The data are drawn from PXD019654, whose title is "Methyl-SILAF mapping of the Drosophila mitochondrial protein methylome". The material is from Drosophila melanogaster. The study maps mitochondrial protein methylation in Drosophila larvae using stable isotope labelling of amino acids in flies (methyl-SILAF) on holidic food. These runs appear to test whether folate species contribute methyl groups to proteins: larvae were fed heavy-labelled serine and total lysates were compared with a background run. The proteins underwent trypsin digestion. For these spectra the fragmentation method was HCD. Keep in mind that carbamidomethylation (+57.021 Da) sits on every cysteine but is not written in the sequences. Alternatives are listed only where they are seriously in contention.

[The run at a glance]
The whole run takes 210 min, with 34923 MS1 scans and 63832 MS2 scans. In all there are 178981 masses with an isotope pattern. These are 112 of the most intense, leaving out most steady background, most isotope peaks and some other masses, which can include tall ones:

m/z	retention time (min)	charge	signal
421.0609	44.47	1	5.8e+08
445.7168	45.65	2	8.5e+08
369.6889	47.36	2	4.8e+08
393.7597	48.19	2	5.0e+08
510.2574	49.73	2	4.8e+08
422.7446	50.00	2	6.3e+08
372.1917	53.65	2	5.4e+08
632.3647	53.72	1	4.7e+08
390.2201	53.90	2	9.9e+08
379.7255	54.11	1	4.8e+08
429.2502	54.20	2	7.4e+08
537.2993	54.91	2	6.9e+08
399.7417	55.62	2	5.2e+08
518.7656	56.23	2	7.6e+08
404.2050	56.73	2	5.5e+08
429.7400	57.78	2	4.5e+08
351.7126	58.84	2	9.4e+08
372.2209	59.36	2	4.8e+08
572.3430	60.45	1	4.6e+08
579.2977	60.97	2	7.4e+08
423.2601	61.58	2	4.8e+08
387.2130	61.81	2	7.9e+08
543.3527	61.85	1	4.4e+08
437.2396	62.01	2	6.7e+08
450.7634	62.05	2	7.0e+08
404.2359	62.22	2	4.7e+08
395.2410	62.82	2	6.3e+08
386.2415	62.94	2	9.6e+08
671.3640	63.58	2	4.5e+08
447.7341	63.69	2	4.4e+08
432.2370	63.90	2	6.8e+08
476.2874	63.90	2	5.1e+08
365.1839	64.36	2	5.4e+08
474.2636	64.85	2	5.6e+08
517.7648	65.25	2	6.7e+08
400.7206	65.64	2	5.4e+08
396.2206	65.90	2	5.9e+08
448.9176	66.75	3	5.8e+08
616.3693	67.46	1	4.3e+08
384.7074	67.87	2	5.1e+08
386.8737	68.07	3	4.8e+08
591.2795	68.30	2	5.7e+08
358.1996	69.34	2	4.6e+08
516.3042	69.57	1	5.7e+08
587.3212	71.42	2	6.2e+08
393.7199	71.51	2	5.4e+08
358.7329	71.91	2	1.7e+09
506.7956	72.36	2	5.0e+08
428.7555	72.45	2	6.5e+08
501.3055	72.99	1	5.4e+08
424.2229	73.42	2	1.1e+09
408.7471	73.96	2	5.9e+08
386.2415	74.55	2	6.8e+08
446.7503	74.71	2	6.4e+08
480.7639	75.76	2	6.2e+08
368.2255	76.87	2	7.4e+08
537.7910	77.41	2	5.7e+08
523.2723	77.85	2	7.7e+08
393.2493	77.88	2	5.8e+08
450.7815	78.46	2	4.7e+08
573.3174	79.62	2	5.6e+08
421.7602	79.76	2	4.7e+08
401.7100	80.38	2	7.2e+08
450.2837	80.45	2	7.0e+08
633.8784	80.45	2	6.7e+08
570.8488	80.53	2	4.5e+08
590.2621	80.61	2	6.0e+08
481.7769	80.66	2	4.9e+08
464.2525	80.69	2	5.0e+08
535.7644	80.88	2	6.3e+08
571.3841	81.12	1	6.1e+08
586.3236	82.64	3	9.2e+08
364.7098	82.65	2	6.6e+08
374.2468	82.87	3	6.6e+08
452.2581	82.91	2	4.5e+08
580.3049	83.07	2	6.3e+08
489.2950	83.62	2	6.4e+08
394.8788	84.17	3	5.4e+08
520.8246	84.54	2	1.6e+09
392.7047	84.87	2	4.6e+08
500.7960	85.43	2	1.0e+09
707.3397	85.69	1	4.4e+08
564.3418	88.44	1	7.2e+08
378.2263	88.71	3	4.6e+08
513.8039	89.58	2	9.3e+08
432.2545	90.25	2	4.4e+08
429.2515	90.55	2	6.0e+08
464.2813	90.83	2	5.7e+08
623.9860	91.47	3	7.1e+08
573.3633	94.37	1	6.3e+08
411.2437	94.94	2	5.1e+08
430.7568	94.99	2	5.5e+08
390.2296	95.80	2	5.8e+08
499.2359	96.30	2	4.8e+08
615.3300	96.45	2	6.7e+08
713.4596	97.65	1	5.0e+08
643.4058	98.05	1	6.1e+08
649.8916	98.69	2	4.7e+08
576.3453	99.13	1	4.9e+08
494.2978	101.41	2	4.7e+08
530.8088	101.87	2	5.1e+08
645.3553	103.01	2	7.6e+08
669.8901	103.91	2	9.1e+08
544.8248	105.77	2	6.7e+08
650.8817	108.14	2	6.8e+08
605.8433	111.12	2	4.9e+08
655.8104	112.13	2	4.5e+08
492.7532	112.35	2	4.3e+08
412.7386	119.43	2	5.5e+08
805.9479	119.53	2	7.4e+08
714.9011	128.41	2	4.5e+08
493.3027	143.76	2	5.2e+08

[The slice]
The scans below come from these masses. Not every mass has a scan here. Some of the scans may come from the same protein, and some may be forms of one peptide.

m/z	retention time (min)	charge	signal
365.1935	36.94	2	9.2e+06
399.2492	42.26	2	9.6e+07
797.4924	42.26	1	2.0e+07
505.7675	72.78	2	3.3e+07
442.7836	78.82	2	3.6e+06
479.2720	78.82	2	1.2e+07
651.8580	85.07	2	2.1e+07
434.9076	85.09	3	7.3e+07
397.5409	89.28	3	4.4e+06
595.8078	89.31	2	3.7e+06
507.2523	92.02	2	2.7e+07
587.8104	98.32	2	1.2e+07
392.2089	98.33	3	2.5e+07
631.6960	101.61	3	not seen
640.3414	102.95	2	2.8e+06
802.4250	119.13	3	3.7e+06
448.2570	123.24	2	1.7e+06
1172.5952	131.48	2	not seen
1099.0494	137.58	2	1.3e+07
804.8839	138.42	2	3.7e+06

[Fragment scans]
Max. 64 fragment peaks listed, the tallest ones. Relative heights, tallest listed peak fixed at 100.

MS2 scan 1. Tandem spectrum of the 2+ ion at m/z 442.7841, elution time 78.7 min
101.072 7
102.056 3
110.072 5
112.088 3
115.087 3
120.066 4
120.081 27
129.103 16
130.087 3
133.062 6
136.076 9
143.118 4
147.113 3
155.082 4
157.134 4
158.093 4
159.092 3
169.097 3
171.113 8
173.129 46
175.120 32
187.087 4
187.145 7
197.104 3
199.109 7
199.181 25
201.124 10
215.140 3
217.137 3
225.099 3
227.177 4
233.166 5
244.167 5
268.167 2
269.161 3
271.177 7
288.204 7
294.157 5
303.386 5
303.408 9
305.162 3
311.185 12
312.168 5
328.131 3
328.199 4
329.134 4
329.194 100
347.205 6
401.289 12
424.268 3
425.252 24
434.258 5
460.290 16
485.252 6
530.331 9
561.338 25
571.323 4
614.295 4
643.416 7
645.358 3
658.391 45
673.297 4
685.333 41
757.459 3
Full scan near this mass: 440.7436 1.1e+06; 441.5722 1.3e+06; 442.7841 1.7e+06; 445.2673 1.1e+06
Possible sequences:
- LIPTITAR	strong
From: glutamyl aminopeptidase (CG32473-RC, C7LAE2)
Peaks accounted for:
175.120	y1
347.205	y3
460.290	y4
561.338	y5
658.391	y6
227.177	b2
158.093	y1-NH3
329.194	y3-H2O
199.181	a2
112.088	immonium R-NH3

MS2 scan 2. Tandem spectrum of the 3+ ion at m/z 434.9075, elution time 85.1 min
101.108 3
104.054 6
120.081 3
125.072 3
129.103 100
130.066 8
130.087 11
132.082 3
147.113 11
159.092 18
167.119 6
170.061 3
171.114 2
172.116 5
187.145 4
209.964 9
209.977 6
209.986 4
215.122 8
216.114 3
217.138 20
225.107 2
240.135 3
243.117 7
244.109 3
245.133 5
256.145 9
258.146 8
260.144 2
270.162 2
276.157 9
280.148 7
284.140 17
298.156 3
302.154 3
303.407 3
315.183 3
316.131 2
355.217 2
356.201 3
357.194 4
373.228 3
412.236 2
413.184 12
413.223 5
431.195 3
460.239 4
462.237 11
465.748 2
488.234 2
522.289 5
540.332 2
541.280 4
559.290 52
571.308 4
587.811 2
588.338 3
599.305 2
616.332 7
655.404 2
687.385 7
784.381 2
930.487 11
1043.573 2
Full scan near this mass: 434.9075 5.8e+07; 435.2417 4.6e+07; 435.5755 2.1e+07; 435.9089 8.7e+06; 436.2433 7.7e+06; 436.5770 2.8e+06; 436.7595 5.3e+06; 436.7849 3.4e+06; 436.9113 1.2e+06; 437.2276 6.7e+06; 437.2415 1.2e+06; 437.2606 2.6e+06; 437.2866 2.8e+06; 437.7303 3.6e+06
Possible sequences:
- KMLGWKPWEK	very strong
From: NADH dehydrogenase (Ubiquinone) 13 kDa B subunit (ND-13B, Q9VTB4)
Peaks accounted for:
147.113	y1
276.157	y2
462.237	y3
559.290	y4
280.148	y4(2+)
687.385	y5
930.487	y7
465.748	y7(2+)
1043.573	y8
522.289	y8(2+)
587.811	y9(2+)
260.144	b2
373.228	b3
616.332	b5
129.103	y1-H2O
130.087	y1-NH3
258.146	y2-H2O
541.280	y4-H2O
243.117	b2-NH3
355.217	b3-H2O
356.201	b3-NH3
412.236	b4-H2O
413.223	b4-NH3
599.305	b5-NH3
101.108	a1
588.338	a5
171.114	internal LG
216.114	internal GW-CO
217.138	internal ML-CO
244.109	internal GW
245.133	internal ML
256.145	internal PW-CO
284.140	internal PW
302.154	internal MLG
315.183	internal WK
316.131	internal WE
357.194	internal LGW
413.184	internal PWE
488.234	internal MLGW
104.054	immonium M
159.092	immonium W

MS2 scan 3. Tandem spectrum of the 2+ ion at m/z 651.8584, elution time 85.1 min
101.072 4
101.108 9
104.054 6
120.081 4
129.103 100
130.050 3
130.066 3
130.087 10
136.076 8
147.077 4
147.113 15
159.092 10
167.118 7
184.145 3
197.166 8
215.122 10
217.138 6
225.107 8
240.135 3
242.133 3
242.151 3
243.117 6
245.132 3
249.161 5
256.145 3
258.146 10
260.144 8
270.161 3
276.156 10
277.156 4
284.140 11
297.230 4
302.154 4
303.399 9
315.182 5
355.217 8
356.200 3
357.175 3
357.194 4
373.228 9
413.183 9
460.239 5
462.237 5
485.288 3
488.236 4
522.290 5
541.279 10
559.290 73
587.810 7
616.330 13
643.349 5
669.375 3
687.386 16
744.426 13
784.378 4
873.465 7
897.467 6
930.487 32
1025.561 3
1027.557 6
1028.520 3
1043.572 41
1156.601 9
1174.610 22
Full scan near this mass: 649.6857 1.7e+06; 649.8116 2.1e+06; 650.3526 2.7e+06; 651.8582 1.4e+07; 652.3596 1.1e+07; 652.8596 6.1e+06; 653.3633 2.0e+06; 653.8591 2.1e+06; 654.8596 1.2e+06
The same neutral mass as scan 2, in a different charge state and at about the same time. The peaks in common include scan 2's y2, y3, y4, y5, y7, y8, y8(2+) and y9(2+).
Possible sequences:
- KMLGWKPWEK	very strong
From: NADH dehydrogenase (Ubiquinone) 13 kDa B subunit (ND-13B, Q9VTB4)
Peaks accounted for:
147.113	y1
276.156	y2
462.237	y3
559.290	y4
687.386	y5
873.465	y6
930.487	y7
1043.572	y8
522.290	y8(2+)
1174.610	y9
587.810	y9(2+)
260.144	b2
373.228	b3
616.330	b5
744.426	b6
1027.557	b8
1156.601	b9
129.103	y1-H2O
130.087	y1-NH3
258.146	y2-H2O
541.279	y4-H2O
669.375	y5-H2O
1025.561	y8-H2O
242.133	b2-H2O
243.117	b2-NH3
355.217	b3-H2O
356.200	b3-NH3
101.108	a1
643.349	precursor-NH3(2+)
217.138	internal ML-CO
245.132	internal ML
256.145	internal PW-CO
284.140	internal PW
302.154	internal MLG
315.182	internal WK
357.194	internal LGW
413.183	internal PWE
485.288	internal LGWK
488.236	internal MLGW
104.054	immonium M
159.092	immonium W

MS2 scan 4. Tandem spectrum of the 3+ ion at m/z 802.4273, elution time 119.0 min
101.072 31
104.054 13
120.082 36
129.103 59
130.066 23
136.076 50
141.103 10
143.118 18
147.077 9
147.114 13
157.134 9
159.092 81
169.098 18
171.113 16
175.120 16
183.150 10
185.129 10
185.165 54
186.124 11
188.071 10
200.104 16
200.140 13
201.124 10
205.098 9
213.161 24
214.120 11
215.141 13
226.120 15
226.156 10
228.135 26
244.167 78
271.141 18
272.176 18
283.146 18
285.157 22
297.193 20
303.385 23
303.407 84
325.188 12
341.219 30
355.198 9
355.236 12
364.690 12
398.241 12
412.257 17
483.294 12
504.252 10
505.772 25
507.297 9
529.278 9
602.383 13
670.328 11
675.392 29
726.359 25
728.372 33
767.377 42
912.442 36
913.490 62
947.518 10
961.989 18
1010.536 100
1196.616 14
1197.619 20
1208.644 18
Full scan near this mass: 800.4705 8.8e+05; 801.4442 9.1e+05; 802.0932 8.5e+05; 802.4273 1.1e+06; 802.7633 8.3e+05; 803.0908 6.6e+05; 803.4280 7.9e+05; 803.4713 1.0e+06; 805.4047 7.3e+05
Possible sequences:
- LVQAAPAKQWDWPPAQIMEPK via the M+1 peak	very strong
From: NADH dehydrogenase (Ubiquinone) 13 kDa B subunit (ND-13B, Q9VTB4)
Peaks accounted for:
147.114	y1
244.167	y2
504.252	y4
913.490	y8
1010.536	y9
505.772	y9(2+)
1196.616	y10
213.161	b2
341.219	b3
412.257	b4
483.294	b5
1208.644	b11
129.103	y1-H2O
226.156	y2-H2O
355.198	y3-H2O
728.372	y6-NH3
364.690	y6-NH3(2+)
185.165	a2
271.141	internal QAA
297.193	internal PAK
507.297	internal PPAQI
670.328	internal PAQIME
726.359	internal PAKQWD
101.072	immonium Q
104.054	immonium M
159.092	immonium W
1197.619	y10+i

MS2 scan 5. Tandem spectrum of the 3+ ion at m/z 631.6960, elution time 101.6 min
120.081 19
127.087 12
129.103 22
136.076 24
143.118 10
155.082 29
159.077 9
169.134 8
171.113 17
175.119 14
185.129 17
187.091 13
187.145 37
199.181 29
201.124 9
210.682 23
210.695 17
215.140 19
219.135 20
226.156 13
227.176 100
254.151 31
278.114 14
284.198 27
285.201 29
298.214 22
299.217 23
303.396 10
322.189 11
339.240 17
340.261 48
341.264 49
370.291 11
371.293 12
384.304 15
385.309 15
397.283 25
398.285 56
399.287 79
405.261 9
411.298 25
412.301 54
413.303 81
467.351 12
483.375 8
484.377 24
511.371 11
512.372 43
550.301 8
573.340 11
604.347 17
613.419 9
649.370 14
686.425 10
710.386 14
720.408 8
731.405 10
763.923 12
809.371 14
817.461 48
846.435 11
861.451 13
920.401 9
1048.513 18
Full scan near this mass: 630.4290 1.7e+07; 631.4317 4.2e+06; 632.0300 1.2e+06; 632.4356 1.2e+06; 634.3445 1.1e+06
Possible sequences:
- GPVLPIKNEQPAVVEFR	very strong
From: Large ribosomal subunit protein eL13 (RpL13, P41126)
Peaks accounted for:
175.119	y1
322.189	y2
550.301	y4
649.370	y5
720.408	y6
817.461	y7
763.923	y13(2+)
155.082	b2
254.151	b3
127.087	a2
226.156	a3
120.081	immonium F

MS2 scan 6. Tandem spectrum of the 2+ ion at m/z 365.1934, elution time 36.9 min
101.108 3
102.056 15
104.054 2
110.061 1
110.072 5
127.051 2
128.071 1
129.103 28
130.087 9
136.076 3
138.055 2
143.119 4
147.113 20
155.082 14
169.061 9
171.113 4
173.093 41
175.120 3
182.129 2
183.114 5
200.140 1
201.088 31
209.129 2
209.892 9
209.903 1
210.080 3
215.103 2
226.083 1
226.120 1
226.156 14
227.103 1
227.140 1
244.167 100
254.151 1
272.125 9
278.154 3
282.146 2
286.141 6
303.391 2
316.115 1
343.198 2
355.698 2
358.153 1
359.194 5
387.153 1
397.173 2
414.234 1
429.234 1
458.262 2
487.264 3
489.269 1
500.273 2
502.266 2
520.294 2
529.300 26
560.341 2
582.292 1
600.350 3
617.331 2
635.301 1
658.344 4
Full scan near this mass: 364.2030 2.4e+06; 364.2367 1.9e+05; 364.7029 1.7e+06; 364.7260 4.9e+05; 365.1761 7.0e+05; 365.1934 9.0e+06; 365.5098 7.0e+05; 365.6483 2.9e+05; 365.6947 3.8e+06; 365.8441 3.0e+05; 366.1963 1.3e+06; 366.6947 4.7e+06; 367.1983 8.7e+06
Possible sequences:
- ADLADPK	moderate
From: MAP/microtubule affinity-regulating kinase 3 (par-1, A1ZBL9), if the peptide is right
Peaks accounted for:
147.113	y1
244.167	y2
359.194	y3
658.344	y6
129.103	y1-H2O
130.087	y1-NH3
226.156	y2-H2O
227.140	y2-NH3
169.061	b2-H2O
282.146	b3-H2O
101.108	immonium K

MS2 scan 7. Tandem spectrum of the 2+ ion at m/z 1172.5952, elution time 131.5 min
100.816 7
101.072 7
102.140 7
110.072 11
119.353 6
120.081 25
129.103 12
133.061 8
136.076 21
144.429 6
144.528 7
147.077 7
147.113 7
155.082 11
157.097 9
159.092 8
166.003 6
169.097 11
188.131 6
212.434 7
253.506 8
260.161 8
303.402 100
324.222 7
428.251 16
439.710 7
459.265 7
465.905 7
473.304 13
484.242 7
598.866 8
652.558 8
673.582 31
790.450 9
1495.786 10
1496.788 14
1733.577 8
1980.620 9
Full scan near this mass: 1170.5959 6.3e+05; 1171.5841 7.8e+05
Possible sequences: no peptide assigned

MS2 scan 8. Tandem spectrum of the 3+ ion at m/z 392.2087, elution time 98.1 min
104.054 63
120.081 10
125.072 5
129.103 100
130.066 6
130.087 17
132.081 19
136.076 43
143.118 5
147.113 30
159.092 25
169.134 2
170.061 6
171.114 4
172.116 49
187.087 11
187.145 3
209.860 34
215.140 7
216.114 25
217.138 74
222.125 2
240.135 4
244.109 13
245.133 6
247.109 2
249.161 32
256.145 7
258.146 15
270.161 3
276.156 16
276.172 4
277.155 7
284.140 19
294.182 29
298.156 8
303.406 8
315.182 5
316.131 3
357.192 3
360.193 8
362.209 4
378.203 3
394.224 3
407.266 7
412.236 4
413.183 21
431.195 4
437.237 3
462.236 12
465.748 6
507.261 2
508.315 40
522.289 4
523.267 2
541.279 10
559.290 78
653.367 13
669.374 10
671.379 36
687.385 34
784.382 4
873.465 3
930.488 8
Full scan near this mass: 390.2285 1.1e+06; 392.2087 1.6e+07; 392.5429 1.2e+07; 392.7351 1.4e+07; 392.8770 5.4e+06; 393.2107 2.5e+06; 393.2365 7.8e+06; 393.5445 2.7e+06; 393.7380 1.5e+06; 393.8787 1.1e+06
Relative to scan 2, this peptide measures about 128.10 Da lighter. Recurring here: scan 2's y1, y2, y3, y4, y5, y7, y7(2+) and y8(2+). Moved by the same mass: scan 2's b3 to 245.133 (b2 here).
Possible sequences:
- MLGWKPWEK	very strong
From: NADH dehydrogenase (Ubiquinone) 13 kDa B subunit (ND-13B, Q9VTB4)
Peaks accounted for:
147.113	y1
276.156	y2
462.236	y3
559.290	y4
687.385	y5
873.465	y6
437.237	y6(2+)
930.488	y7
465.748	y7(2+)
522.289	y8(2+)
245.133	b2
357.192	b6(2+)
129.103	y1-H2O
130.087	y1-NH3
258.146	y2-H2O
541.279	y4-H2O
669.374	y5-H2O
284.140	b3-H2O
217.138	a2
143.118	internal LG-CO
171.114	internal LG
216.114	internal GW-CO
244.109	internal GW
315.182	internal WK
316.131	internal WE
412.236	internal WKP
413.183	internal PWE
104.054	immonium M
159.092	immonium W

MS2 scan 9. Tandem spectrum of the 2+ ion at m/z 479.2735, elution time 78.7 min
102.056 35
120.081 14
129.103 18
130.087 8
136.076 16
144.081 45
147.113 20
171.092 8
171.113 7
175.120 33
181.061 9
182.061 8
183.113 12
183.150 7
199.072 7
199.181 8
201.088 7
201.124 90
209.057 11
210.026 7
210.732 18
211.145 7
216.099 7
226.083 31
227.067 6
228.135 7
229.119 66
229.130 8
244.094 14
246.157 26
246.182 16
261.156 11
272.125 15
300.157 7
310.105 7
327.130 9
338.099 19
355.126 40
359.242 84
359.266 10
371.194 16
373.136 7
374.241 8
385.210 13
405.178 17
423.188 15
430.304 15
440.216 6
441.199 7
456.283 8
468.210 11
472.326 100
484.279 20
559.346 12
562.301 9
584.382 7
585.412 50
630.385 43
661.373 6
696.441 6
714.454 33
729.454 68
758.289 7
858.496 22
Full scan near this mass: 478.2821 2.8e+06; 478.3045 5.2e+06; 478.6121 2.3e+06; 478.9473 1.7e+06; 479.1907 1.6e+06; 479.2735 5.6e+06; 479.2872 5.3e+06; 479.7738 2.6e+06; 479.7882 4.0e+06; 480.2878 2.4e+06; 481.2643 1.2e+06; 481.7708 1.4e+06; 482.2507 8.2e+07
Possible sequences:
- ENELILAR	very strong
From: NADH dehydrogenase (Ubiquinone) 13 kDa B subunit (ND-13B, Q9VTB4)
Peaks accounted for:
175.120	y1
246.157	y2
359.242	y3
472.326	y4
585.412	y5
714.454	y6
244.094	b2
373.136	b3
229.130	y2-NH3
696.441	y6-H2O
226.083	b2-H2O
227.067	b2-NH3
355.126	b3-H2O
468.210	b4-H2O
102.056	a1
216.099	a2

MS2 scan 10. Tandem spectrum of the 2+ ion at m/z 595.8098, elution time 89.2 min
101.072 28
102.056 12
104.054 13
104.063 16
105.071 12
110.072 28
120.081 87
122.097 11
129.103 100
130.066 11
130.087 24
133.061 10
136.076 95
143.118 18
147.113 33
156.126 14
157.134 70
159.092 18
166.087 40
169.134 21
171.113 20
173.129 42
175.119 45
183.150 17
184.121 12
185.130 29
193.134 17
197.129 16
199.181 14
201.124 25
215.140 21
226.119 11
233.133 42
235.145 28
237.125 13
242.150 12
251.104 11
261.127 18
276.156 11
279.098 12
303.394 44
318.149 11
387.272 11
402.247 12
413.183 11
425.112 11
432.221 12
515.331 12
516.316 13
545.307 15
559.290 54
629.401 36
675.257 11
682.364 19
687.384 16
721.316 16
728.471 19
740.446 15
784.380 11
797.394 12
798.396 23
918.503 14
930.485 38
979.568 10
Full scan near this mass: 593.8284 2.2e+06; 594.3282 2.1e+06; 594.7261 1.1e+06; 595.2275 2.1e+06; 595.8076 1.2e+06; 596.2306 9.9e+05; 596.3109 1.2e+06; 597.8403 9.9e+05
Relative to scan 8, the neutral mass is about 16.00 Da heavier. Shared peaks include that scan's y1, y2, y4, y5 and y7. Shifted by that mass: that scan's b2 to 261.127.
Possible sequences:
- M[+15.9949]LGWKPWEK	very strong
From: NADH dehydrogenase (Ubiquinone) 13 kDa B subunit (ND-13B, Q9VTB4)
Peaks accounted for:
147.113	y1
276.156	y2
559.290	y4
687.384	y5
930.485	y7
261.127	b2
318.149	b3
129.103	y1-H2O
130.087	y1-NH3
197.129	b2-CH4SO
233.133	a2
102.056	immonium E
104.054	immonium M
159.092	immonium W

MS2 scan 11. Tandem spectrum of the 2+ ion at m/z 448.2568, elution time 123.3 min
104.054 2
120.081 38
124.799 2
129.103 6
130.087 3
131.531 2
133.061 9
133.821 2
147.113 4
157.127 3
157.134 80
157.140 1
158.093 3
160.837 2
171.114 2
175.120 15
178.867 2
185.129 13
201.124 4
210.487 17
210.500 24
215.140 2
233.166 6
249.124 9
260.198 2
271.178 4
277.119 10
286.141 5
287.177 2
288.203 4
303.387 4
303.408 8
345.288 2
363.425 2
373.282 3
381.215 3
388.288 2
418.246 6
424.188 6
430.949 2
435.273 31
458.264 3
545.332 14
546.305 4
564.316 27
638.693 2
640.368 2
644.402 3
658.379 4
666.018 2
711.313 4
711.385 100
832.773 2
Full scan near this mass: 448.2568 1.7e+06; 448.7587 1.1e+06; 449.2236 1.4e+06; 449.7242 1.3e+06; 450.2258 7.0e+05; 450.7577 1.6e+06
Possible sequences:
- AIFEFLR	strong
From: Carboxylic ester hydrolase (alpha-Est10, A0A0B4K6L1)
Peaks accounted for:
175.120	y1
288.203	y2
435.273	y3
564.316	y4
711.385	y5
185.129	b2
158.093	y1-NH3
271.178	y2-NH3
418.246	y3-NH3
546.305	y4-H2O
157.134	a2
249.124	internal FE-CO
277.119	internal FE
424.188	internal FEF
120.081	immonium F

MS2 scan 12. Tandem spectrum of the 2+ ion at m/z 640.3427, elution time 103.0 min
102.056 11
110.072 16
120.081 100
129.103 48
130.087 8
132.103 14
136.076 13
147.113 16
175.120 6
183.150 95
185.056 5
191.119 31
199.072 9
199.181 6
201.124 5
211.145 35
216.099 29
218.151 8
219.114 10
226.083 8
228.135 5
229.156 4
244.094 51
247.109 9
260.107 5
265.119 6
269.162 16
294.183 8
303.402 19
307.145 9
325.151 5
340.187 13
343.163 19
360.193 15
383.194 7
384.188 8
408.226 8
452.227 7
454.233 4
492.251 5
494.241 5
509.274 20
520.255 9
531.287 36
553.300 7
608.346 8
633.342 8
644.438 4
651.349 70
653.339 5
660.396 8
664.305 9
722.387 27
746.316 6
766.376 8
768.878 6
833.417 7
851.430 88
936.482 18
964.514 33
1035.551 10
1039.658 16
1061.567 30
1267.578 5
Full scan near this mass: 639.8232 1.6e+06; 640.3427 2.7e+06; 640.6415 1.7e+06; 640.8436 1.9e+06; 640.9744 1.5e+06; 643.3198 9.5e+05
Possible sequences:
- FAPIENVTNFK	very strong
From: Carboxylic ester hydrolase (alpha-Est10, A0A0B4K6L1)
Peaks accounted for:
147.113	y1
294.183	y2
408.226	y3
509.274	y4
608.346	y5
722.387	y6
851.430	y7
964.514	y8
1061.567	y9
531.287	y9(2+)
219.114	b2
129.103	y1-H2O
130.087	y1-NH3
492.251	y4-NH3
833.417	y7-H2O
191.119	a2
325.151	internal ENV-H2O
340.187	internal PIE
343.163	internal ENV
454.233	internal PIEN
553.300	internal PIENV
102.056	immonium E
120.081	immonium F

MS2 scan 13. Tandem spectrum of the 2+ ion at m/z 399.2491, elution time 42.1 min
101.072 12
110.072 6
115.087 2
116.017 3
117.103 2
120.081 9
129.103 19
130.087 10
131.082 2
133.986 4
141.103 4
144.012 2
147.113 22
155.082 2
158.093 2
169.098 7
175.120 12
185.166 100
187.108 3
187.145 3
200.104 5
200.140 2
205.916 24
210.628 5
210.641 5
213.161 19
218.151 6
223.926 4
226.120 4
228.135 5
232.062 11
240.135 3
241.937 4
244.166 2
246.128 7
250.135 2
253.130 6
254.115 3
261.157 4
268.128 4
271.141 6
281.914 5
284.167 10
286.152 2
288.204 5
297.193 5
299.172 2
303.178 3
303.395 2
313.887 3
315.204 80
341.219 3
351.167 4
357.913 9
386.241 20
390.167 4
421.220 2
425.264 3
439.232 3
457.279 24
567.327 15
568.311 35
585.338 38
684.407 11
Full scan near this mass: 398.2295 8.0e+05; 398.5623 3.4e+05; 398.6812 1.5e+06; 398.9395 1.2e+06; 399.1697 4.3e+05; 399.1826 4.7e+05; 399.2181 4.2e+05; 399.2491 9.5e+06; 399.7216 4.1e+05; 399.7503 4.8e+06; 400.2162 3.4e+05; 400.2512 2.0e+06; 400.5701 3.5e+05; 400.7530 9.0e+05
Possible sequences:
- LVQAAPAK	very strong
From: NADH dehydrogenase (Ubiquinone) 13 kDa B subunit (ND-13B, Q9VTB4)
Peaks accounted for:
147.113	y1
218.151	y2
315.204	y3
386.241	y4
457.279	y5
585.338	y6
684.407	y7
213.161	b2
341.219	b3
129.103	y1-H2O
130.087	y1-NH3
200.140	y2-H2O
297.193	y3-H2O
568.311	y6-NH3
185.166	a2
141.103	internal AP-CO
169.098	internal AP
200.104	internal QA
228.135	internal VQ
240.135	internal AAP
271.141	internal QAA
299.172	internal VQA
101.072	immonium Q

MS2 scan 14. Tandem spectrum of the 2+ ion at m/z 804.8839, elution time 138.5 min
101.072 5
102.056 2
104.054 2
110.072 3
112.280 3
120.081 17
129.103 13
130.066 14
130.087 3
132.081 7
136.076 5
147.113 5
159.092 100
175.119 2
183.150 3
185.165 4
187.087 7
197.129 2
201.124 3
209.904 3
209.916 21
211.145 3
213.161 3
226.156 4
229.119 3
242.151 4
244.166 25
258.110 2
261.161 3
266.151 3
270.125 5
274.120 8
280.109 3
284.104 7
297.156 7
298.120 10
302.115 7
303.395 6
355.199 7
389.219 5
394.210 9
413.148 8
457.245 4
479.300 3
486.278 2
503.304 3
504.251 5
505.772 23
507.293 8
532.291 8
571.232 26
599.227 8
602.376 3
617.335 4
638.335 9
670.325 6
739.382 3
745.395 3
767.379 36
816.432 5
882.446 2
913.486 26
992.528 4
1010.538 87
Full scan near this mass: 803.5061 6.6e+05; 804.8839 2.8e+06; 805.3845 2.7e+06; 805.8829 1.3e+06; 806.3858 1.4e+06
Possible sequences:
- [-17.0265]-QWDWPPAQIMEPK	very strong
From: NADH dehydrogenase (Ubiquinone) 13 kDa B subunit (ND-13B, Q9VTB4)
Peaks accounted for:
147.113	y1
244.166	y2
504.251	y4
617.335	y5
745.395	y6
816.432	y7
913.486	y8
457.245	y8(2+)
1010.538	y9
505.772	y9(2+)
298.120	b2
413.148	b3
599.227	b4
129.103	y1-H2O
130.087	y1-NH3
226.156	y2-H2O
355.199	y3-H2O
992.528	y9-H2O
280.109	b2-H2O
270.125	a2
571.232	a4
242.151	internal QI
266.151	internal PPA
274.120	internal WD-CO
297.156	internal PAQ
302.115	internal WD
394.210	internal PPAQ
507.293	internal PPAQI
638.335	internal PPAQIM
670.325	internal PAQIME
101.072	immonium Q
102.056	immonium E
104.054	immonium M
159.092	immonium W

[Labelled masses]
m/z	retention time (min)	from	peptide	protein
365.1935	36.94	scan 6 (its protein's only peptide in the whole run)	ADLADPK (uncertain)	par-1, if the peptide is right (rests on one peptide)
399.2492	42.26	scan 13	LVQAAPAK	ND-13B
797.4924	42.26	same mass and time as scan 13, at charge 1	LVQAAPAK	ND-13B
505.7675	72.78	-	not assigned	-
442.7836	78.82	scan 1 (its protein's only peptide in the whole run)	LIPTITAR	glutamyl aminopeptidase (C7LAE2) (rests on one peptide)
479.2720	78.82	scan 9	ENELILAR	ND-13B
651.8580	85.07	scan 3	KMLGWKPWEK	ND-13B
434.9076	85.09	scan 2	KMLGWKPWEK	ND-13B
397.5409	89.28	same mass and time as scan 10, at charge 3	M[+15.9949]LGWKPWEK	ND-13B
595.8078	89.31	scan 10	M[+15.9949]LGWKPWEK	ND-13B
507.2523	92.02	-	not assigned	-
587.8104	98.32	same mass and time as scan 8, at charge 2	MLGWKPWEK	ND-13B
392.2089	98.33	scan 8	MLGWKPWEK	ND-13B
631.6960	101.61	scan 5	GPVLPIKNEQPAVVEFR	RpL13
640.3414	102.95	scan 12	FAPIENVTNFK	alpha-Est10
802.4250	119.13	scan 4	LVQAAPAKQWDWPPAQIMEPK via the M+1 peak	ND-13B
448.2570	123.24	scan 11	AIFEFLR	alpha-Est10
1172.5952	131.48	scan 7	not assigned	-
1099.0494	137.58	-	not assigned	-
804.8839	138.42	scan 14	[-17.0265]-QWDWPPAQIMEPK	ND-13B

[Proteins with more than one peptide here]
- Scans 2, 3, 4, 8, 9, 10, 13 and 14: 6 peptides of NADH dehydrogenase (Ubiquinone) 13 kDa B subunit (ND-13B, Q9VTB4). These scans cover residues 85-123 of its 124 residues.
- Scans 11 and 12: 2 peptides of Carboxylic ester hydrolase (alpha-Est10, A0A0B4K6L1). These scans cover residues 293-299 and 539-549 of its 581 residues.